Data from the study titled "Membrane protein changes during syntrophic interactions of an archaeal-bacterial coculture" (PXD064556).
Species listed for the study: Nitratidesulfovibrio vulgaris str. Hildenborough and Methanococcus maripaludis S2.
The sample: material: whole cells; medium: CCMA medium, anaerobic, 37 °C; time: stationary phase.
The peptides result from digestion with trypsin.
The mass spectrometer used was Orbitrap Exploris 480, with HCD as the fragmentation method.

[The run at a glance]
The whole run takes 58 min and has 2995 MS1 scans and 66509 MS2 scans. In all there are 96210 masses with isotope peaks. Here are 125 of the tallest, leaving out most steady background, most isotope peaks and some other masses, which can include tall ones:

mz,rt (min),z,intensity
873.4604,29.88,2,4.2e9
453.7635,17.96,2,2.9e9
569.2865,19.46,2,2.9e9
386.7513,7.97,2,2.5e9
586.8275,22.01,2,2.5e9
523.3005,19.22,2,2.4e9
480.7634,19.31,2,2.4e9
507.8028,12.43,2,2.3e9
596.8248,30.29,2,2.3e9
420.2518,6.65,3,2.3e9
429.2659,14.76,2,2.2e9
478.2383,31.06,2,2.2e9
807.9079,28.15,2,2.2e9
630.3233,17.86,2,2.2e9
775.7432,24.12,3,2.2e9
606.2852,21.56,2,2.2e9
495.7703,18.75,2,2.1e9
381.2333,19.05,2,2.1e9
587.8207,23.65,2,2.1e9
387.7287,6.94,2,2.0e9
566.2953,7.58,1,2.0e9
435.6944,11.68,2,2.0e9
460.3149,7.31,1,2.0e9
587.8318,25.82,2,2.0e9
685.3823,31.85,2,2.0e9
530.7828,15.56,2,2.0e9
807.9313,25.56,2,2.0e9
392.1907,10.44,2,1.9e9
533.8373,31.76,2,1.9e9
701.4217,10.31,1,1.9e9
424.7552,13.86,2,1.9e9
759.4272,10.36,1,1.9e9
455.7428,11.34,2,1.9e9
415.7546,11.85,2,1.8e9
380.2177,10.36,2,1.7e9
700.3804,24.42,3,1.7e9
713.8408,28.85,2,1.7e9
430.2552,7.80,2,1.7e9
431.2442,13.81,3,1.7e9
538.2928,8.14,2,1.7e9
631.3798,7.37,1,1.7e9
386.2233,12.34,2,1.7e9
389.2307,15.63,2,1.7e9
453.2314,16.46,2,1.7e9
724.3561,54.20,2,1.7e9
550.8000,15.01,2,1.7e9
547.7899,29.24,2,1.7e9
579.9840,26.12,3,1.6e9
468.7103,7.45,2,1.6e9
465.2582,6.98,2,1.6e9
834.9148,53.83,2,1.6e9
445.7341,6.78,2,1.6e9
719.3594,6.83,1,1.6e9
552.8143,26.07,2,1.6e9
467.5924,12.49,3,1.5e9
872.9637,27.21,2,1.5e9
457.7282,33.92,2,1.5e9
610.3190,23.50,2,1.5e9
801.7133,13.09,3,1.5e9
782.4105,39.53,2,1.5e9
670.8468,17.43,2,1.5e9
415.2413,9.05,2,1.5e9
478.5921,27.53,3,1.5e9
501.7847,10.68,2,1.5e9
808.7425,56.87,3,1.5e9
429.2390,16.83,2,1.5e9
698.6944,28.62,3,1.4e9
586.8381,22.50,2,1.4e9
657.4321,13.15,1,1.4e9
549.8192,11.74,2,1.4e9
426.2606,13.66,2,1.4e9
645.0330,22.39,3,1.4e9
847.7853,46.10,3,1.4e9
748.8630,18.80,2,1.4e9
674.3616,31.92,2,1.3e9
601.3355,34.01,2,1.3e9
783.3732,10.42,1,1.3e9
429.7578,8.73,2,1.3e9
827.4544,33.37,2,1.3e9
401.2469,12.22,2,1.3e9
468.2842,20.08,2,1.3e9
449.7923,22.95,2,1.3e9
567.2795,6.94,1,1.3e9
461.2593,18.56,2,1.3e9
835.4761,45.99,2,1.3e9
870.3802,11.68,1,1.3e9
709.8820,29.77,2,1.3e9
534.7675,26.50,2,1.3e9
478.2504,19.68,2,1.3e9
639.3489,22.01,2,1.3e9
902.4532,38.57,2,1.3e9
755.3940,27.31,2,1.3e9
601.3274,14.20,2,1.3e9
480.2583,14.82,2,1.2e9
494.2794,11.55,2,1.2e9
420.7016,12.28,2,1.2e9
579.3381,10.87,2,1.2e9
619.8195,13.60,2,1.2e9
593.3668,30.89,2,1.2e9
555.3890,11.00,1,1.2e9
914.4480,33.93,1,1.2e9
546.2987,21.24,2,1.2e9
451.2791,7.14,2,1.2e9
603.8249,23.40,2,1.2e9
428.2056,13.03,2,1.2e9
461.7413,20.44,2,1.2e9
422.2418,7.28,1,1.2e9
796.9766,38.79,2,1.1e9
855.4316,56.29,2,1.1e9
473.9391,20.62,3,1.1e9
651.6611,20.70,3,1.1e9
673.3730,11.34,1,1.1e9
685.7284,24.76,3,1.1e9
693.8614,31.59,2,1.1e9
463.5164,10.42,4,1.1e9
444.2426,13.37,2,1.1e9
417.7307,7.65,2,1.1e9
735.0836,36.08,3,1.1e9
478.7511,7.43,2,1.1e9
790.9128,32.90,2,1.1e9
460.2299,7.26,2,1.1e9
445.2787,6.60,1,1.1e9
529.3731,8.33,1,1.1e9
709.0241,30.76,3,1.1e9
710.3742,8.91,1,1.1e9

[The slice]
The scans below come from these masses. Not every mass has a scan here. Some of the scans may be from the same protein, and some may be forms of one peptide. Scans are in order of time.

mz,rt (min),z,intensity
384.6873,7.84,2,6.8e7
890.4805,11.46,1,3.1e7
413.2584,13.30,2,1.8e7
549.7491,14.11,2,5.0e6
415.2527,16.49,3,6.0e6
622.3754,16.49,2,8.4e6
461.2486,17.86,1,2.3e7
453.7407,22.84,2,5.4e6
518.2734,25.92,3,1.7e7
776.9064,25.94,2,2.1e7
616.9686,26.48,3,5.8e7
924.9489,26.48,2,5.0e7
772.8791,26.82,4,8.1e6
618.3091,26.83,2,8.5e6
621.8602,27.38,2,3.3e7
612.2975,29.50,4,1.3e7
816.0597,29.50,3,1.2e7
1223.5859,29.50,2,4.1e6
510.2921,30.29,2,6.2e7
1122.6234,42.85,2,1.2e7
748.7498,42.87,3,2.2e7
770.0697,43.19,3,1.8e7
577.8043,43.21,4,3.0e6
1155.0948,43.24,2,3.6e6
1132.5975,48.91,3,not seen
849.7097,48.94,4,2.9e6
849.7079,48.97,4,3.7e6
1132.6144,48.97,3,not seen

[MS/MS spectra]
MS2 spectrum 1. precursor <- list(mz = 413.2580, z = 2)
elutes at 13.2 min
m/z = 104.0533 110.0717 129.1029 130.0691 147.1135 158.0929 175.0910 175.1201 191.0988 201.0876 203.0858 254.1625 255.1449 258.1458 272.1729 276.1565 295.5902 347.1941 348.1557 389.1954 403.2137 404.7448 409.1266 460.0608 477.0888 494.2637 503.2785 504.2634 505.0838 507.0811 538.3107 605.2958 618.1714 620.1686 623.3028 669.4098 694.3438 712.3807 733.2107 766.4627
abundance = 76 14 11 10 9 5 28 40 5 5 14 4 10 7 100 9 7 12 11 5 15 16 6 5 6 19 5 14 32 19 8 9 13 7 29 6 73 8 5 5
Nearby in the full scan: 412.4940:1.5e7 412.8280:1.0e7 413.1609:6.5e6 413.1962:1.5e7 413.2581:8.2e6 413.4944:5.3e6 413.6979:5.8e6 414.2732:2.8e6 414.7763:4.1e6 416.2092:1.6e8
Candidates:
#1 RGLPNLR (45%)
#2 RGIPNLR (45%)
Marked peaks under the best match:
y1 175.1201
prec-NH3++ 404.7448
b5 538.3107
y6 669.4098
y1-NH3 158.0929
Probable second peptide in the scan: MAEFAEK, 2+, precursor 413.20. Ions: y1 147.1135, b2 203.0858, y2 276.1565, y3 347.1941, y4 494.2637, y5 623.3028, y6 694.3438

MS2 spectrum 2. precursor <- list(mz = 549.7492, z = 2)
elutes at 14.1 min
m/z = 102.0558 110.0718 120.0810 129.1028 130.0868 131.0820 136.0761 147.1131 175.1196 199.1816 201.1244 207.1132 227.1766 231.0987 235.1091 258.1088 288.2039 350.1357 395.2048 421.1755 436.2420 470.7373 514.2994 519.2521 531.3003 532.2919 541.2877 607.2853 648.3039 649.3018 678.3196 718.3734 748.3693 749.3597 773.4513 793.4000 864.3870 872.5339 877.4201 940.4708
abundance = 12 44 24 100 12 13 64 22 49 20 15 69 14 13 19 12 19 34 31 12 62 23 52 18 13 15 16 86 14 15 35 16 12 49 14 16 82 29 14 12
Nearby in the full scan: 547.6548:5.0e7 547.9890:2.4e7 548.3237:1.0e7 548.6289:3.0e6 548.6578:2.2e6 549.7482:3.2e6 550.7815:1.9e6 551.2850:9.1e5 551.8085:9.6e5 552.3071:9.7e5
Candidates:
#1 AYDAAPDGYR (99%)
Marked peaks:
y5 607.2853
y8 864.3870
a2 207.1132
immonium Y 136.0761
y7 749.3597
y1 175.1196
y6 678.3196
b3 350.1357
y3 395.2048
b2 235.1091
int DAA 258.1088
b4 421.1755

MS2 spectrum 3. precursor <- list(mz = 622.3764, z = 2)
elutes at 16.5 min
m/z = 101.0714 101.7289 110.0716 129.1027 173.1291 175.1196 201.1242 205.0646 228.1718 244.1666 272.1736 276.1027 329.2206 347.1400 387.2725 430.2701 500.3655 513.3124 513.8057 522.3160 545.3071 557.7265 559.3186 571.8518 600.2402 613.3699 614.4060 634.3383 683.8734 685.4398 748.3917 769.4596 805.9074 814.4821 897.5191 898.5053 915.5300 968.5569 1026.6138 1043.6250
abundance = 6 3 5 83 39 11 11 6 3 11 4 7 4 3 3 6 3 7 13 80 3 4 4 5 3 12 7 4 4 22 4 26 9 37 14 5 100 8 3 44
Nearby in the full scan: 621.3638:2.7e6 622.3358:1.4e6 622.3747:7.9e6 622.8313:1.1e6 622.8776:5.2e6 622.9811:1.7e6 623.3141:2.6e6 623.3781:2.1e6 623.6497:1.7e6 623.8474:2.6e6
Candidates:
#1 TVKTEANLVIR (99%)
Marked peaks:
y8 915.5300
y9++ 522.3160
y9 1043.6250
a2 173.1291
y7 814.4821
y6 685.4398
y8-H2O 897.5191
y9-NH3++ 513.8057
prec-H2O++ 613.3699
y1 175.1196
b2 201.1242
y9-H2O++ 513.3124
y5 614.4060
b4 430.2701
y10++ 571.8518
y8-NH3 898.5053
b3 329.2206
y3 387.2725
int VK 228.1718

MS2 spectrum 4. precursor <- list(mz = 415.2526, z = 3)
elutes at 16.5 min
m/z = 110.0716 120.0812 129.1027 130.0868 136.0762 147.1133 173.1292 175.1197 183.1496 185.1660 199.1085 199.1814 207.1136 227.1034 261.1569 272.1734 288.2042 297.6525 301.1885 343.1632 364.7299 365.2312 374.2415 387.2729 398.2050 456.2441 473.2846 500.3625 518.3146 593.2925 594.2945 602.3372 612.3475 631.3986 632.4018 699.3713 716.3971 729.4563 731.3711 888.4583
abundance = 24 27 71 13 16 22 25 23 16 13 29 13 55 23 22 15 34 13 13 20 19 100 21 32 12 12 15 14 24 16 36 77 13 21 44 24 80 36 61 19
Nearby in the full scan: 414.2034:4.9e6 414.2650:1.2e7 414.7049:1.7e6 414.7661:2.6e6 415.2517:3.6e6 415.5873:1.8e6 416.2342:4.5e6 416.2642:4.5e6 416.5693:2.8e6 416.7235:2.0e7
Candidates:
#1 TVKTEANLVIR (90%)
Marked peaks:
y2 288.2042
y3 387.2729
a2 173.1292
y1 175.1197
y4 500.3625

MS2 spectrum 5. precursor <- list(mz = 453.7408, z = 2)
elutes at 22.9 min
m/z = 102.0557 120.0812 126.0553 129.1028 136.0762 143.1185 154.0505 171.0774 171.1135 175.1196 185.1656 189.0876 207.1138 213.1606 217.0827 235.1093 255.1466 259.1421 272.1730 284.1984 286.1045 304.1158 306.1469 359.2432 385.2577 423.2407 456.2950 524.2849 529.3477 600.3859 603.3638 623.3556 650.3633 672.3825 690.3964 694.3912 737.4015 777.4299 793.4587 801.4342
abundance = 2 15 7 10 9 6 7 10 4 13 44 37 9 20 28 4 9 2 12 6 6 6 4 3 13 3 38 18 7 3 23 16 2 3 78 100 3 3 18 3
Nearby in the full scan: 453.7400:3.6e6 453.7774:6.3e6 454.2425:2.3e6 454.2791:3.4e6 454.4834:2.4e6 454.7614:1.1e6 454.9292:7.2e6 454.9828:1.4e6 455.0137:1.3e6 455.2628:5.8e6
Candidates:
#1 SESFALPR (99%)
Marked peaks:
y6 690.3964
y4 456.2950
a2 189.0876
b2 217.0827
y5 603.3638
immonium F 120.0812
y1 175.1196
y3 385.2577
y2 272.1730
y2-NH3 255.1466
int SF-CO 207.1138
b3 304.1158
b3-H2O 286.1045
int SFA 306.1469
int SF 235.1093
y6-H2O 672.3825
y7-H2O 801.4342
immonium E 102.0557

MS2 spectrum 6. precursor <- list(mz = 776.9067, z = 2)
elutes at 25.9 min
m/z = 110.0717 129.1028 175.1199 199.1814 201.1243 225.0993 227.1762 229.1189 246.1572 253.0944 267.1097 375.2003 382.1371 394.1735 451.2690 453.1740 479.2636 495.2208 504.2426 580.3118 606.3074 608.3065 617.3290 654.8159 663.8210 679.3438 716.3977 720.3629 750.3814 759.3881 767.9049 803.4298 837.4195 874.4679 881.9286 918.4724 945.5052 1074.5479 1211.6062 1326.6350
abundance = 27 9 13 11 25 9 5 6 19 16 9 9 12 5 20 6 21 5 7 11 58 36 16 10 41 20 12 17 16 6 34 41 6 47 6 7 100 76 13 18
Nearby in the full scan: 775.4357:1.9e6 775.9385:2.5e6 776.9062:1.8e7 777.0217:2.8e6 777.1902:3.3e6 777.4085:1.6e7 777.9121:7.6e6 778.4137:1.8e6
Candidates:
#1 LLDHEAASVLEEAR (99%)
Marked peaks:
y9 945.5052
y10 1074.5479
y11++ 606.3074
y8 874.4679
y12++ 663.8210
y7 803.4298
b5 608.3065
prec-H2O++ 767.9049
immonium H 110.0717
int LD-CO 201.1243
b4 479.2636
b6 679.3438
a4 451.2690
y2 246.1572
y12 1326.6350
y13++ 720.3629
int DH 253.0944
b7 750.3814
y5 617.3290
y11 1211.6062
y1 175.1199
int DHE 382.1371
y6 716.3977
a5 580.3118
a2 199.1814
y12-H2O++ 654.8159
y3 375.2003
int HE 267.1097
int DH-CO 225.0993
b9-H2O 918.4724
y4 504.2426
int DHEA 453.1740
int LD 229.1189
b8 837.4195
int LDHE 495.2208
b2 227.1762

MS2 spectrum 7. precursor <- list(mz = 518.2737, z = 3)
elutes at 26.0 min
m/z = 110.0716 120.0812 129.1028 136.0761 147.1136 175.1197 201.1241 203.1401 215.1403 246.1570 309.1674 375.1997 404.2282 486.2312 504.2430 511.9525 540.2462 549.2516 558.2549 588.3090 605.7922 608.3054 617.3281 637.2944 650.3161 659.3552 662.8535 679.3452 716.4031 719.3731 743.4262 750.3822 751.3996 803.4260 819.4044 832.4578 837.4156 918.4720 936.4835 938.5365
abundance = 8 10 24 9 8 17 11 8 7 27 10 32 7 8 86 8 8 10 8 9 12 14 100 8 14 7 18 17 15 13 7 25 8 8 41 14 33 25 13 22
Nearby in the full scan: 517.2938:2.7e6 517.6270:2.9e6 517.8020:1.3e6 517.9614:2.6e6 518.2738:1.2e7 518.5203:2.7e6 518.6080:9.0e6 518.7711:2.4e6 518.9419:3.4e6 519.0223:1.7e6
The same neutral mass as scan 6, in a different charge state and at about the same time. Shared peaks include scan 6's b8, y1, y2, y3, y4, y5, y6 and y7.
Candidates:
#1 LLDHEAASVLEEAR (99%)
Marked peaks:
y5 617.3281
y4 504.2430
b8-H2O 819.4044
b8 837.4156
y3 375.1997
y2 246.1570
b9-H2O 918.4720
b7 750.3822
b6 679.3452
y1 175.1197
y6 716.4031
b5 608.3054
b9 936.4835
y5++ 309.1674
y4-H2O 486.2312
immonium H 110.0716
y7 803.4260

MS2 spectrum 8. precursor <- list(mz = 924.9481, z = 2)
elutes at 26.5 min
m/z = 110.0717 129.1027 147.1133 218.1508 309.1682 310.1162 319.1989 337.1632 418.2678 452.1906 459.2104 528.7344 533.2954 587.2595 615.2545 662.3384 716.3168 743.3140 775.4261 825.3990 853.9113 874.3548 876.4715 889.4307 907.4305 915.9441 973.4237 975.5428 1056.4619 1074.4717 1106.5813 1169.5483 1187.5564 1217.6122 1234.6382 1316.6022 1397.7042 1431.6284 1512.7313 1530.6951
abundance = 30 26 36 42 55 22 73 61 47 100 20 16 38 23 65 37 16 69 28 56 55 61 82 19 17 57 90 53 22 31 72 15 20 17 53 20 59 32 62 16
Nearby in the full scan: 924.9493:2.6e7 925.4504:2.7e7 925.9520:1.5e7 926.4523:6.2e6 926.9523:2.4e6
Candidates:
#1 AAGHDYQMVTLEDVTAK (99%)
Marked peaks:
b5 452.1906
b9 973.4237
y8 876.4715
y3 319.1989
y10 1106.5813
b7 743.3140
b6 615.2545
y13 1512.7313
b4 337.1632
b8 874.3548
y12 1397.7042
prec-H2O++ 915.9441
y14++ 825.3990
y15++ 853.9113
a4 309.1682
y9 975.5428
y11 1234.6382
y4 418.2678
y2 218.1508
y5 533.2954
y6 662.3384
y1 147.1133
b13 1431.6284
b10 1074.4717
immonium H 110.0717
y7 775.4261
y1-H2O 129.1027
a6 587.2595
int GHD 310.1162
b10-H2O 1056.4619
int TLED 459.2104
b11 1187.5564
b12 1316.6022
y16++ 889.4307
y11-NH3 1217.6122
b10-H2O++ 528.7344
b13++ 716.3168
b14 1530.6951
b11-H2O 1169.5483

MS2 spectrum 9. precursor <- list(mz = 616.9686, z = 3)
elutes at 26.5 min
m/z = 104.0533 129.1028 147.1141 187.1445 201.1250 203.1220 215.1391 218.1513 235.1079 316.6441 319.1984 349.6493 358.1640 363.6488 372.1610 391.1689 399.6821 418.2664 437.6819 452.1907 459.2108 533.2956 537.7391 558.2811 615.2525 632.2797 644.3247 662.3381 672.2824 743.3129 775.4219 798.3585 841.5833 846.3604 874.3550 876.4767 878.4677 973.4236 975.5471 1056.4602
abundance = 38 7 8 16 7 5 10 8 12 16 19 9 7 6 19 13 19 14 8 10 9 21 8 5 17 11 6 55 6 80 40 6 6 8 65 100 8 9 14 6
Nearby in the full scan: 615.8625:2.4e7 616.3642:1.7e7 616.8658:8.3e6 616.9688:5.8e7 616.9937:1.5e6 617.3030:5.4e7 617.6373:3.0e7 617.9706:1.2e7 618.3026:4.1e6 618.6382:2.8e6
The same neutral mass as scan 8, at another charge and at about the same time. Recurring here: scan 8's y2, y3, y4, y5, y6, y7, y8 and y9.
Candidates:
#1 AAGHDYQMVTLEDVTAK (99%)
Marked peaks:
y8 876.4767
b7 743.3129
b8 874.3550
y6 662.3381
y7 775.4219
immonium M 104.0533
y5 533.2956
y3 319.1984
b7++ 372.1610
b6 615.2525
int TL-CO 187.1445
y4 418.2664
y9 975.5471
b5 452.1907
int TL 215.1391
b9 973.4236
int TLED 459.2108
b8++ 437.6819
y1 147.1141
a8 846.3604
b10++ 537.7391
y2 218.1513
int LED 358.1640
y2-NH3 201.1250
y1-H2O 129.1028
y6-H2O 644.3247
b10-H2O 1056.4602
b7-NH3++ 363.6488

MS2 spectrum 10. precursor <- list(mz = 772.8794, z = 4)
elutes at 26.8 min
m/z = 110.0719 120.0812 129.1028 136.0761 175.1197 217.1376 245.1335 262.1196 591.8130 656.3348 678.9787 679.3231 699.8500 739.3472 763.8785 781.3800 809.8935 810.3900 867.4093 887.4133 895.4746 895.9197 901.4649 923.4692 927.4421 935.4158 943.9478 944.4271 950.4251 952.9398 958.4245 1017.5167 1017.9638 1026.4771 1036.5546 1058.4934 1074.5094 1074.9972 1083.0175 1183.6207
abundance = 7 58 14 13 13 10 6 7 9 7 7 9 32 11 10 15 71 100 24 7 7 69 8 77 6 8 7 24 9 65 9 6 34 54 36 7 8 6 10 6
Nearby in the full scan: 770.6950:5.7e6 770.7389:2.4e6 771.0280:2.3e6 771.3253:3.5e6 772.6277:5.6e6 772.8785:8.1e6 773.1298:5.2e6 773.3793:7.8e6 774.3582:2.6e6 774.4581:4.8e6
Candidates:
#1 IMVEHEAIIFNGDGYSEAWHKEAERR with an M+1 precursor (99%)
Marked peaks:
b7 810.3900
b8 923.4692
y13++ 809.8935
y15++ 895.9197
y16++ 952.9398
immonium F 120.0812
y17++ 1026.4771
b9 1036.5546
y17-NH3++ 1017.9638
y11++ 699.8500
y14++ 867.4093
y12++ 781.3800
immonium Y 136.0761
y1 175.1197
b6 739.3472
y18++ 1083.0175
a2 217.1376
b14++ 763.8785
y9++ 591.8130
y18-NH3++ 1074.5094
y10++ 656.3348
a8 895.4746
int FN 262.1196
y15-NH3++ 887.4133
immonium H 110.0719
b10 1183.6207
b2 245.1335

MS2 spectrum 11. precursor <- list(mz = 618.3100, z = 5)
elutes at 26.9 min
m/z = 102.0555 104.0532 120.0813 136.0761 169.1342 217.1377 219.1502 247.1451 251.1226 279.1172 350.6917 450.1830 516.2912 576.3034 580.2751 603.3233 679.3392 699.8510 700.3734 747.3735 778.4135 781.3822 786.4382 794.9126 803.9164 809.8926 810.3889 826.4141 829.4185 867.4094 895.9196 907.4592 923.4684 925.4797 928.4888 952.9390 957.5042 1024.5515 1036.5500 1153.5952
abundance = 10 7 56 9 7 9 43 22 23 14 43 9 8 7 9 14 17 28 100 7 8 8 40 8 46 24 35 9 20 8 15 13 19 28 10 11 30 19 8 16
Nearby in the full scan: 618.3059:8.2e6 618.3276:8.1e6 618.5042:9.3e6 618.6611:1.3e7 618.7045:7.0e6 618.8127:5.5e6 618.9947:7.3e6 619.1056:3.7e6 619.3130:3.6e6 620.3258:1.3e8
Candidates:
#1 IMVEHEAIIFNGDGYSEAWHKEAERR (90%)
Marked peaks:
immonium F 120.0813
b7 810.3889
y11++ 699.8510
y13++ 809.8926
b8 923.4684
y15++ 895.9196
y16++ 952.9390
immonium E 102.0555
a2 217.1377
immonium Y 136.0761
y12++ 781.3822
y14++ 867.4094
b9 1036.5500
immonium M 104.0532
Probable second peptide in the scan: FVLVDHDVVEPSNLNR, 3+, precursor 618.33. Ions: b2 247.1451, y4 516.2912, y5 603.3233, y6 700.3734, b7 826.4141, y7 829.4185, b8 925.4797, y8 928.4888, b9 1024.5515, b10 1153.5952

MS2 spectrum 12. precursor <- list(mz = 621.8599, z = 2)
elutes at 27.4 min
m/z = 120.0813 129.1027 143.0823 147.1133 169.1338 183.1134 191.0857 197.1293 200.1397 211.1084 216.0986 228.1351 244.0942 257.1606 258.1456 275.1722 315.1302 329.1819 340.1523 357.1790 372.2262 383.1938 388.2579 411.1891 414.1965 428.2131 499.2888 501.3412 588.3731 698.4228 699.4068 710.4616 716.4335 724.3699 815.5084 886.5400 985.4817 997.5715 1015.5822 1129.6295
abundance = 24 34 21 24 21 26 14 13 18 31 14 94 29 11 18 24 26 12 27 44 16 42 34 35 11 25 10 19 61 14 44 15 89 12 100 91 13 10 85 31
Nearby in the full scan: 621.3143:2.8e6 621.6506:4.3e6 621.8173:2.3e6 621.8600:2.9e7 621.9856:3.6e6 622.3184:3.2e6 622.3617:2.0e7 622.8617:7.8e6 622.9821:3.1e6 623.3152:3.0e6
Candidates:
#1 LNEAVQSLLQK (99%)
Marked peaks:
y7 815.5084
b2 228.1351
y8 886.5400
y6 716.4335
y9 1015.5822
y5 588.3731
y6-NH3 699.4068
b3 357.1790
b4-NH3 411.1891
y3 388.2579
y1-H2O 129.1027
b2-NH3 211.1084
y10 1129.6295
int NE 244.0942
b3-NH3 340.1523
int NEA 315.1302
b4 428.2131
y2 275.1722
y1 147.1133
y4 501.3412
y2-NH3 258.1456
a2 200.1397
int QS 216.0986
y6-H2O 698.4228
a3 329.1819
b7-H2O 724.3699
y2-H2O 257.1606
int NEAV 414.1965
y9-H2O 997.5715
y9-H2O++ 499.2888

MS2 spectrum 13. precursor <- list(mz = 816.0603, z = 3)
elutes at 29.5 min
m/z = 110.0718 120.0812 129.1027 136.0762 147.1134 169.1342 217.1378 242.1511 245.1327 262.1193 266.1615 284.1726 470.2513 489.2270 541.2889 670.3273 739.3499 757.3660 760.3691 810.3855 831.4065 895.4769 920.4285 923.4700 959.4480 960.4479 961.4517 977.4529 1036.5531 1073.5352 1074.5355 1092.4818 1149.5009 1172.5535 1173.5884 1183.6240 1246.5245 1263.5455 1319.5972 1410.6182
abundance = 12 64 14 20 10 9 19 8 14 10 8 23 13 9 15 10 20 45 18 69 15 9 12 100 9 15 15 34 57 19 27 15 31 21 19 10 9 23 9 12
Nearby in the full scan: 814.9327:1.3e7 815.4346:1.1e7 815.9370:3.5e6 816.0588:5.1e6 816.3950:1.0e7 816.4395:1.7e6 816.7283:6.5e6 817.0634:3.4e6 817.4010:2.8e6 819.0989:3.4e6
Relative to scan 11, the neutral mass is about 641.35 Da lighter. Recurring here: that scan's b7, b8 and b9. Moved by the same mass, divided by the ion's charge: scan 11's y13++ to 489.2270 (y8++ here).
Candidates:
#1 IMVEHEAIIFNGDGYSEAWHK (99%)
Marked peaks:
b8 923.4700
b7 810.3855
immonium F 120.0812
b9 1036.5531
y6 757.3660
y8 977.4529
y10 1149.5009
y2 284.1726
y11 1263.5455
immonium Y 136.0762
b6 739.3499
a2 217.1378
y4 541.2889
y9 1092.4818
b2 245.1327
y1-H2O 129.1027
y3 470.2513
y12 1410.6182
y7 920.4285
immonium H 110.0718
y5 670.3273
y1 147.1134
b10 1183.6240
int FN 262.1193
y8++ 489.2270
y8-H2O 959.4480
a8 895.4769
y11-NH3 1246.5245
y2-H2O 266.1615

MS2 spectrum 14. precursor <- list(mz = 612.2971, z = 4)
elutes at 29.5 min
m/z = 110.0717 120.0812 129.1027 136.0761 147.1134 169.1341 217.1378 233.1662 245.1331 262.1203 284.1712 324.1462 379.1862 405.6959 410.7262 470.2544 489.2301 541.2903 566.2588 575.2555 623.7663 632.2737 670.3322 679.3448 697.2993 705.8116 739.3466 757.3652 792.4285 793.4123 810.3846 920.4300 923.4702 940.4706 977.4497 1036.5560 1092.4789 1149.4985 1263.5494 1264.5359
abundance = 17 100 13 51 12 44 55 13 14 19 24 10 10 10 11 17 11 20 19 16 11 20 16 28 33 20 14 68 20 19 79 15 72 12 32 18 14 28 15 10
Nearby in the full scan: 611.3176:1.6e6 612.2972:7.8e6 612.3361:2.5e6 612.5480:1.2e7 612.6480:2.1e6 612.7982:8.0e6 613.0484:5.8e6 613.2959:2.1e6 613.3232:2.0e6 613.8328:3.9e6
The same neutral mass as scan 13, at another charge and at about the same time. The peaks in common include that scan's y5, y6, y7, y8, y8++, y9, y10 and y11.
Candidates:
#1 IMVEHEAIIFNGDGYSEAWHK (99%)
Marked peaks:
immonium F 120.0812
b7 810.3846
b8 923.4702
y6 757.3652
a2 217.1378
immonium Y 136.0761
y12-NH3++ 697.2993
y8 977.4497
y10 1149.4985
y2 284.1712
y12++ 705.8116
y11++ 632.2737
y4 541.2903
int FN 262.1203
b9 1036.5560
immonium H 110.0717
y3 470.2544
y10++ 575.2555
y5 670.3322
y11 1263.5494
y7 920.4300
b6 739.3466
b2 245.1331
y9 1092.4789
y1-H2O 129.1027
y1 147.1134
y11-NH3++ 623.7663
y8++ 489.2301
int WH 324.1462
y6++ 379.1862
b7++ 405.6959

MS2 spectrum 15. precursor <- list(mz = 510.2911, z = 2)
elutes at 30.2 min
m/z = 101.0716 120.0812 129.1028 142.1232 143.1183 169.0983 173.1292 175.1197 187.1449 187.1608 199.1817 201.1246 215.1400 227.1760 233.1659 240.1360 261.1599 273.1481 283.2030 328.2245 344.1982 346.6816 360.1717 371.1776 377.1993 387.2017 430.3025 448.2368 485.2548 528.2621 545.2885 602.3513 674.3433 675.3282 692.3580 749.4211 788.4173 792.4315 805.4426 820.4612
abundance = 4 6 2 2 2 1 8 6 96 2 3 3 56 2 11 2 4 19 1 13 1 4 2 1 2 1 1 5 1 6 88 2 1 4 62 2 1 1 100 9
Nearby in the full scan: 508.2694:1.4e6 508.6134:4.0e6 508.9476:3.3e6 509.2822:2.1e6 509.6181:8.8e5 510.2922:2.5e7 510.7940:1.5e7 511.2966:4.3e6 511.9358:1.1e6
Candidates:
#1 TIIFPAAMR (99%)
Marked peaks:
y7 805.4426
a2 187.1449
y5 545.2885
y6 692.3580
b2 215.1400
y5++ 273.1481
b3 328.2245
int IF-CO 233.1659
immonium F 120.0812
y5-NH3 528.2621
y1 175.1197
y4 448.2368
int IF 261.1599
y6++ 346.6816
y6-NH3 675.3282
int II-CO 199.1817
int PAA 240.1360
y3 377.1993
int II 227.1760
y3-NH3 360.1717
y7-NH3 788.4173
int PAAM 371.1776
int FPAA 387.2017
int PA 169.0983

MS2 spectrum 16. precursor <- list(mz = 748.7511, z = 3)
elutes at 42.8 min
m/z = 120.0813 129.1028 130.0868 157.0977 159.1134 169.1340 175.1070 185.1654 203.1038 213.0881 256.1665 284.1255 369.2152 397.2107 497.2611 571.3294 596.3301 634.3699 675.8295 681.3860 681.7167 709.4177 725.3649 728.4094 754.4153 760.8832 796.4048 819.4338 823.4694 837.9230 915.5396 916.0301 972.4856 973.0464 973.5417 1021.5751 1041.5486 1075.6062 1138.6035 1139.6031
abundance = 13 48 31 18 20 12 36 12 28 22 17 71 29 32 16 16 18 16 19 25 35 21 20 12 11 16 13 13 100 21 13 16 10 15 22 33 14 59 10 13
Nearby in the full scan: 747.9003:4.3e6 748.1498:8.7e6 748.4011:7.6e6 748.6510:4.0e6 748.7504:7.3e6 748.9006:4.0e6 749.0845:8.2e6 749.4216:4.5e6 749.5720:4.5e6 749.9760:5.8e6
Candidates:
#1 TTPDALPMLTKPEVIELFTK (90%)
Marked peaks:
y14++ 823.4694
int PDA 284.1255
y9 1075.6062
y1-H2O 129.1028
a2 175.1070
y18+++ iso1 681.7167
y18++ 1021.5751
int PDAL 397.2107
y1-NH3 130.0868
b2 203.1038
y18+++ 681.3860
y17++ iso1 973.5417
y12++ 709.4177
int PMLTK 571.3294
y17++ 973.0464
b10 1041.5486
y16++ 915.5396
immonium F 120.0813

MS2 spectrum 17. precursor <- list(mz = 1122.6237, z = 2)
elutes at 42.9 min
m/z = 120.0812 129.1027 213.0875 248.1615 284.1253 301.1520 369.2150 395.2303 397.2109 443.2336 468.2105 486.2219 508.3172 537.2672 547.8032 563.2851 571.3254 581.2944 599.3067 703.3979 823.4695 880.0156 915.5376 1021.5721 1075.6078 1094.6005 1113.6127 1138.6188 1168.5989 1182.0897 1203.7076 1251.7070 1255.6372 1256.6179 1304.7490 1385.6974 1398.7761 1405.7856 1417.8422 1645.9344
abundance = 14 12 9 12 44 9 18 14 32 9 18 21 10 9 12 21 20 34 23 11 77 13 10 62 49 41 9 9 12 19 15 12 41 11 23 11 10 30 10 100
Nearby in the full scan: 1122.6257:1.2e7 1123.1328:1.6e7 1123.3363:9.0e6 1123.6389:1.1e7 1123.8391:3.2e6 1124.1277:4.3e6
The same neutral mass as scan 16, at another charge and at about the same time. Recurring here: scan 16's y9, y14++, y16++ and y18++.
Candidates:
#1 TTPDALPMLTKPEVIELFTK (99%)
Marked peaks:
y14 1645.9344
y14++ 823.4695
y18++ 1021.5721
y9 1075.6078
int PDA 284.1253
b6-H2O 581.2944
int PDAL 397.2109
b6 599.3067
y11 1304.7490
b5 486.2219
b5-H2O 468.2105
y10 1203.7076
y3 395.2303
immonium F 120.0812
y15++ 880.0156
y2 248.1615
y1-H2O 129.1027
y16++ 915.5376
y4 508.3172
y12 1417.8422
prec-H2O++ 1113.6127
int PD 213.0875
int PMLT 443.2336

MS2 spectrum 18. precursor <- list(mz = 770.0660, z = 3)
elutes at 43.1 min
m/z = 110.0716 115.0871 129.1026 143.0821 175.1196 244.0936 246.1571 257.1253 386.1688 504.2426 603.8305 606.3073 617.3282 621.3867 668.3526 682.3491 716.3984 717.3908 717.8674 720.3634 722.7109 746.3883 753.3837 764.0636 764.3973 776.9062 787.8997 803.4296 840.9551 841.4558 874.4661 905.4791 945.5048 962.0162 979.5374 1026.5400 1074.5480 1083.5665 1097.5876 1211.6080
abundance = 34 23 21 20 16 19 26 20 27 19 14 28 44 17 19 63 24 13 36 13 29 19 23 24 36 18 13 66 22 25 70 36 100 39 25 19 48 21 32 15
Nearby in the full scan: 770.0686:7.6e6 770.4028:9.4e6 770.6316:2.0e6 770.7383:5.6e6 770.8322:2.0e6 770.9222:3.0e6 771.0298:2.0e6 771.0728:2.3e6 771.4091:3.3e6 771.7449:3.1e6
Compared with scan 7, this peptide measures about 755.38 Da heavier. The peaks in common include that scan's y1, y2, y4, y5, y6 and y7.
Candidates:
#1 AANELEKLLDHEAASVLEEAR (99%)
Marked peaks:
y9 945.5048
y8 874.4661
y7 803.4296
b12++ 682.3491
y10 1074.5480
y5 617.3282
y17++ 962.0162
b13++ 717.8674
y16++ 905.4791
prec-NH3+++ 764.3973
immonium H 110.0716
b10 1097.5876
y19+++ 722.7109
y11++ 606.3073
b4 386.1688
y2 246.1571
y15++ iso1 841.4558
y6 716.3984
prec-H2O+++ 764.0636
a2 115.0871
b14++ 753.3837
y15++ 840.9551
y19++ 1083.5665
b2 143.0821
b3 257.1253
int NE 244.0936
y18++ 1026.5400
y4 504.2426
y20+++ 746.3883
y14++ 776.9062
y1 175.1196
y11 1211.6080
y13++ 720.3634
b15-H2O++ 787.8997

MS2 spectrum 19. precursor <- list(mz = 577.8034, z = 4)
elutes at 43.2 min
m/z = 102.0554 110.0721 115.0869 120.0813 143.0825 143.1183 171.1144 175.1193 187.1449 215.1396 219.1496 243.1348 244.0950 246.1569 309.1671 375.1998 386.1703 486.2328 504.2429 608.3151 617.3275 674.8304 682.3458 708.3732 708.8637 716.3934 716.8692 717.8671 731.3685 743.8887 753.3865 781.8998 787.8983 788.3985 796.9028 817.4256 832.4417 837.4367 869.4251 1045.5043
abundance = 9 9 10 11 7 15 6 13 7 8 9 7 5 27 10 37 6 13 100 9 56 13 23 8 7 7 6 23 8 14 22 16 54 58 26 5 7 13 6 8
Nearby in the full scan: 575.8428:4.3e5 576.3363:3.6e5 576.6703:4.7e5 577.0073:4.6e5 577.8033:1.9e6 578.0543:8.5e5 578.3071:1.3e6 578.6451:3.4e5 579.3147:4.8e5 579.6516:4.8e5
Same neutral mass as scan 18, at another charge and at about the same time. The peaks in common include that scan's b12++, b13++, b14++, y1, y2, y4, y5 and y6.
Candidates:
#1 AANELEKLLDHEAASVLEEAR (99%)
Marked peaks:
y4 504.2429
b15-H2O++ iso1 788.3985
y5 617.3275
b15-H2O++ 787.8983
y3 375.1998
y2 246.1569
b15++ 796.9028
b13++ 717.8671
b12++ 682.3458
b14++ 753.3865
y1 175.1193
y4-H2O 486.2328
b16-H2O++ 837.4367
y5++ 309.1671
a2 115.0869
immonium H 110.0721
immonium E 102.0554
int EL-CO 215.1396
b2 143.0825
y6 716.3934
y15-NH3++ 832.4417
int EL 243.1348
b13-H2O++ 708.8637
b4 386.1703
int NE 244.0950

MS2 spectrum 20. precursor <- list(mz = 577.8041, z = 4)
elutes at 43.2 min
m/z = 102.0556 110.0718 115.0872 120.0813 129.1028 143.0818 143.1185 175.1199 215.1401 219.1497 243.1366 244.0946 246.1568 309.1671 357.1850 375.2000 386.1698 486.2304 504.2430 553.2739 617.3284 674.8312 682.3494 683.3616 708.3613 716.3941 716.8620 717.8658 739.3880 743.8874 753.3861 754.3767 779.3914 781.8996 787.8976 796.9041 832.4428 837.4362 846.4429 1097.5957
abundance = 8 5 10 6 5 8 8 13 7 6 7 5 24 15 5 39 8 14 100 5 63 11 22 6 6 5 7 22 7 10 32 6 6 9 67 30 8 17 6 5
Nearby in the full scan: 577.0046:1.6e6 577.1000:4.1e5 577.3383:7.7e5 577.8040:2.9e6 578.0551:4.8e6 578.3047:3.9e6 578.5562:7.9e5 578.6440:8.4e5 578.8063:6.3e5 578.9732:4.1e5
The same precursor as scan 19 and at about the same time. Shared peaks include scan 19's b15++, y1, y2, y3, y4, y5, y5++ and y6.
Candidates:
#1 AANELEKLLDHEAASVLEEAR (99%)
Marked peaks:
y4 504.2430
b15-H2O++ 787.8976
y5 617.3284
y3 375.2000
b14++ 753.3861
b15++ 796.9041
y2 246.1568
b12++ 682.3494
b13++ 717.8658
b16-H2O++ 837.4362
y5++ 309.1671
y4-H2O 486.2304
y1 175.1199
a2 115.0872
b2 143.0818
immonium E 102.0556
b4 386.1698
y15-NH3++ 832.4428
int EL-CO 215.1401
int EL 243.1366
b16++ 846.4429
b10 1097.5957
int NE 244.0946
y3-H2O 357.1850
immonium H 110.0718
y6 716.3941

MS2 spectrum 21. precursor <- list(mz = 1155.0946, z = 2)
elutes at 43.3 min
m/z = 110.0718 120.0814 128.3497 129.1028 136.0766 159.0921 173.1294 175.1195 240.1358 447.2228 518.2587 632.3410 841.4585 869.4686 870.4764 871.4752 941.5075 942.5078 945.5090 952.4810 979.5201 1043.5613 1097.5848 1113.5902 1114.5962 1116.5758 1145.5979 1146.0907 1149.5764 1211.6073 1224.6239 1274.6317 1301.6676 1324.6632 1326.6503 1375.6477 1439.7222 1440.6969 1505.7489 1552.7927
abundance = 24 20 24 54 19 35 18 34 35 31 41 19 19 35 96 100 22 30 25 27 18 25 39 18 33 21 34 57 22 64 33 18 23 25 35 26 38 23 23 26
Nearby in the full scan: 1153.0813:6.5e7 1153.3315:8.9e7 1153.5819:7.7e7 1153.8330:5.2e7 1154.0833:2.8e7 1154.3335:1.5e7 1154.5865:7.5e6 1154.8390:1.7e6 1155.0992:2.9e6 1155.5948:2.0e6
Candidates:
#1 AANELEKLLDHEAASVLEEAR with an M+1 precursor (90%)
Marked peaks:
b8 iso2 871.4752
b8 iso1 870.4764
y11 1211.6073
prec-NH3++ 1146.0907
b10 1097.5848
y13 1439.7222
y12 1326.6503
b8 869.4686
prec-H2O++ 1145.5979
y1 175.1195
y14 1552.7927
y9 945.5090
immonium H 110.0718
b14 1505.7489

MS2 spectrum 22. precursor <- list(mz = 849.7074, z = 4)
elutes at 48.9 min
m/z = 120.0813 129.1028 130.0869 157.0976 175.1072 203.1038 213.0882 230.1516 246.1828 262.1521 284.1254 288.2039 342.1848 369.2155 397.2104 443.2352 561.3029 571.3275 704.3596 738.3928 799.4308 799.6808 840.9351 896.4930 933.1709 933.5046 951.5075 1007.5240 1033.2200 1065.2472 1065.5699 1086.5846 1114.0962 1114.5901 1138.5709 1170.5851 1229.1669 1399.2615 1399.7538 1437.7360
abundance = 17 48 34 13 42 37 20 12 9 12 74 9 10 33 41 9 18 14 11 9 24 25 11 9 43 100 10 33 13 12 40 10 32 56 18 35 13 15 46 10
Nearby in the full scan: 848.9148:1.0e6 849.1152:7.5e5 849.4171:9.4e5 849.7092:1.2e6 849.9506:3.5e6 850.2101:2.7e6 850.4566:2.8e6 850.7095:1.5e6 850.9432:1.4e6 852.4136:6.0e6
Relative to scan 16, the neutral mass is about 1151.57 Da heavier. The peaks in common include that scan's b2. Moved by the same mass, divided by the ion's charge: scan 16's y14++ to 1399.2615 (y24++ here), y18+++ to 1065.2472 (y28+++ here).
Candidates:
#1 TTPDALPMLTKPEVIELFTKYGVFSEAELR (90%)
Marked peaks:
y24+++ iso1 933.5046
int PDA 284.1254
y19++ iso1 1114.5901
y24++ iso1 1399.7538
y24+++ 933.1709
a2 175.1072
int PDAL 397.2104
y18++ 1065.5699
b2 203.1038
y10 1170.5851
y9 1007.5240
y19++ 1114.0962
immonium F 120.0813
y24++ 1399.2615
int PMLTK 571.3275
y28+++ 1065.2472
y6 704.3596
int LPM 342.1848
y16++ 951.5075
int PMLT 443.2352
y2 288.2039

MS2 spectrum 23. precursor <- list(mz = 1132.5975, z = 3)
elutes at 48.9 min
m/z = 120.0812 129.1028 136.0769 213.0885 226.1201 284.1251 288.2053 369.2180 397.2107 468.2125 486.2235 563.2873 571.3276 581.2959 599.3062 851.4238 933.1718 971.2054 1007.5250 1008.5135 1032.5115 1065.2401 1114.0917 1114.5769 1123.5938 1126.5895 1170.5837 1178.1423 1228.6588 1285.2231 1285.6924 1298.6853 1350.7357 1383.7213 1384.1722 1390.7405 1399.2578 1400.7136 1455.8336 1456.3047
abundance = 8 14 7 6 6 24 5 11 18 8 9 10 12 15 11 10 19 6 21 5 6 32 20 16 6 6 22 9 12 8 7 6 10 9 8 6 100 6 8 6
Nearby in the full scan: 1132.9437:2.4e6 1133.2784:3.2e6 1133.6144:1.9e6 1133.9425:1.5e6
The same neutral mass as scan 22, in a different charge state and at about the same time. Recurring here: scan 22's y2, y9, y10, y19++, y24++ and y28+++.
Candidates:
#1 TTPDALPMLTKPEVIELFTKYGVFSEAELR (90%)
Marked peaks:
y24++ 1399.2578
y28+++ 1065.2401
int PDA 284.1251
y10 1170.5837
y9 1007.5250
y19++ 1114.0917
int PDAL 397.2107
b6-H2O 581.2959
int PMLTK 571.3276
y21++ 1228.6588
b6 599.3062
y7 851.4238
y23++ 1350.7357
y20++ 1178.1423
b5 486.2235
y22++ 1285.2231
immonium F 120.0812
b5-H2O 468.2125
immonium Y 136.0769
int PD 213.0885
prec-H2O+++ 1126.5895
y11 1298.6853
y24-NH3++ 1390.7405
y2 288.2053

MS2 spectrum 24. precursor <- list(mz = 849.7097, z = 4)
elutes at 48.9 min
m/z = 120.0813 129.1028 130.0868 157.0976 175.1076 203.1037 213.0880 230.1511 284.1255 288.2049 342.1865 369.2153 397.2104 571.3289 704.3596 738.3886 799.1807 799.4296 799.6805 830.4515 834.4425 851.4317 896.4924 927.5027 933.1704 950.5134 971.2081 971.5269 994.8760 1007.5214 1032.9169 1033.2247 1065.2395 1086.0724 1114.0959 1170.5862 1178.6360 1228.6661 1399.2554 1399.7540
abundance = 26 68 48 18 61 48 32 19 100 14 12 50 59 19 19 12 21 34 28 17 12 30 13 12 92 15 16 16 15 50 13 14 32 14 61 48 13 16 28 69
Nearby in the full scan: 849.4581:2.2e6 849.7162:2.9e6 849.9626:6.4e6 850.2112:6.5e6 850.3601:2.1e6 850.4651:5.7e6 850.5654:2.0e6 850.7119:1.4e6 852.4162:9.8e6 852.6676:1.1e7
Same precursor as scan 22 and at about the same time. The peaks in common include scan 22's y2, y6, y9, y10, y19++, y24++, y24+++ and y28+++.
Candidates:
#1 TTPDALPMLTKPEVIELFTKYGVFSEAELR (90%)
Marked peaks:
int PDA 284.1255
y24+++ 933.1704
y24++ iso1 1399.7540
int GV-CO 129.1028
a2 175.1076
y19++ 1114.0959
int PDAL 397.2104
y9 1007.5214
y10 1170.5862
b2 203.1037
y28++++ iso1 799.4296
y28+++ 1065.2395
int PD 213.0880
y7 851.4317
y28++++ iso2 799.6805
y24++ 1399.2554
immonium F 120.0813
y28++++ 799.1807
int PMLTK 571.3289
int TK 230.1511
y6 704.3596
int GV 157.0976
y14++ 830.4515
y21++ 1228.6661
y2 288.2049
int LPM 342.1865

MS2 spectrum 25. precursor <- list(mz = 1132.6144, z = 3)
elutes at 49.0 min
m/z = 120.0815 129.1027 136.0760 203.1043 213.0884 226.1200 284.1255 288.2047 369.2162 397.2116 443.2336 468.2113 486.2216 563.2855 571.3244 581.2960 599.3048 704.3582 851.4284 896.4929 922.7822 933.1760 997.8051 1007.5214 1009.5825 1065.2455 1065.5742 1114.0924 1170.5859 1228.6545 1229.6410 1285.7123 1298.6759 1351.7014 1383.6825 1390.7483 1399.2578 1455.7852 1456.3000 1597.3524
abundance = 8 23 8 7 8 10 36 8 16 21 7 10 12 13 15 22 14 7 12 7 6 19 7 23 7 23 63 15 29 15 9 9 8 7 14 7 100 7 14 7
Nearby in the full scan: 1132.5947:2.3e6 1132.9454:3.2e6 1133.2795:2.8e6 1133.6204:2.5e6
Same neutral mass as scan 24, at another charge and at about the same time. The peaks in common include that scan's y2, y6, y7, y9, y10, y19++, y21++ and y24++.
Candidates:
#1 TTPDALPMLTKPEVIELFTKYGVFSEAELR (90%)
Marked peaks:
y24++ 1399.2578
y18++ 1065.5742
int PDA 284.1255
y10 1170.5859
y9 1007.5214
b6-H2O 581.2960
int PDAL 397.2116
y19++ 1114.0924
y21++ 1228.6545
b6 599.3048
b5 486.2216
y7 851.4284
b5-H2O 468.2113
y11 1298.6759
immonium F 120.0815
y2 288.2047
immonium Y 136.0760
int PD 213.0884
y24-NH3++ 1390.7483
y6 704.3582
b2 203.1043
int PMLT 443.2336
y28++ 1597.3524
y25++ 1455.7852

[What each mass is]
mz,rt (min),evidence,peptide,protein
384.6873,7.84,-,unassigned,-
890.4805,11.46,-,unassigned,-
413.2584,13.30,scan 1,RGLPNLR (I or L uncertain),glnN
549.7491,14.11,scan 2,AYDAAPDGYR,Uncharacterized protein (A0A0H3A7C6)
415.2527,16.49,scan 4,TVKTEANLVIR,glnN
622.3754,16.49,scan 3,TVKTEANLVIR,glnN
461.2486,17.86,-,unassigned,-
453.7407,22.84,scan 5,SESFALPR,Uncharacterized protein (A0A0H3A7C6)
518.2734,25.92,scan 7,LLDHEAASVLEEAR,glnN
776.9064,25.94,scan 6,LLDHEAASVLEEAR,glnN
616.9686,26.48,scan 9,AAGHDYQMVTLEDVTAK,glnN
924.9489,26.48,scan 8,AAGHDYQMVTLEDVTAK,glnN
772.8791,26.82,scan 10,IMVEHEAIIFNGDGYSEAWHKEAERR with an M+1 precursor,glnN
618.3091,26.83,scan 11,IMVEHEAIIFNGDGYSEAWHKEAERR,glnN
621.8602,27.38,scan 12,LNEAVQSLLQK,glnN
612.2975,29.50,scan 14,IMVEHEAIIFNGDGYSEAWHK,glnN
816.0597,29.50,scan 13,IMVEHEAIIFNGDGYSEAWHK,glnN
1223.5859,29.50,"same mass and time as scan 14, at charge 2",IMVEHEAIIFNGDGYSEAWHK,glnN
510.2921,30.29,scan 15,TIIFPAAMR,glnN
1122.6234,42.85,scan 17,TTPDALPMLTKPEVIELFTK,glnN
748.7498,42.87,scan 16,TTPDALPMLTKPEVIELFTK,glnN
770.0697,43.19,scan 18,AANELEKLLDHEAASVLEEAR,glnN
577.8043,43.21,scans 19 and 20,AANELEKLLDHEAASVLEEAR,glnN
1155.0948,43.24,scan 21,AANELEKLLDHEAASVLEEAR with an M+1 precursor,glnN
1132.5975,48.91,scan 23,TTPDALPMLTKPEVIELFTKYGVFSEAELR,glnN
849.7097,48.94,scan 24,TTPDALPMLTKPEVIELFTKYGVFSEAELR,glnN
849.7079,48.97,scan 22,TTPDALPMLTKPEVIELFTKYGVFSEAELR,glnN
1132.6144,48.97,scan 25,TTPDALPMLTKPEVIELFTKYGVFSEAELR,glnN

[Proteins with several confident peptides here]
- Scans 1, 3, 4, 6, 7, 8, 9, 10, 11, 12, 13, 14, 15, 16, 17, 18, 19, 20, 21, 22, 23, 24 and 25: 11 peptides of Glutamine synthetase, type III (glnN, Q72CM5, Nitratidesulfovibrio vulgaris). These scans cover residues 521-593, 606-616, 620-628, 642-658 and 665-685 of its 726 residues.
- Scans 2 and 5: 2 peptides of Uncharacterized protein (Dvul_1360, A0A0H3A7C6, Nitratidesulfovibrio vulgaris). These scans cover residues 45-54 and 76-83 of its 332 residues.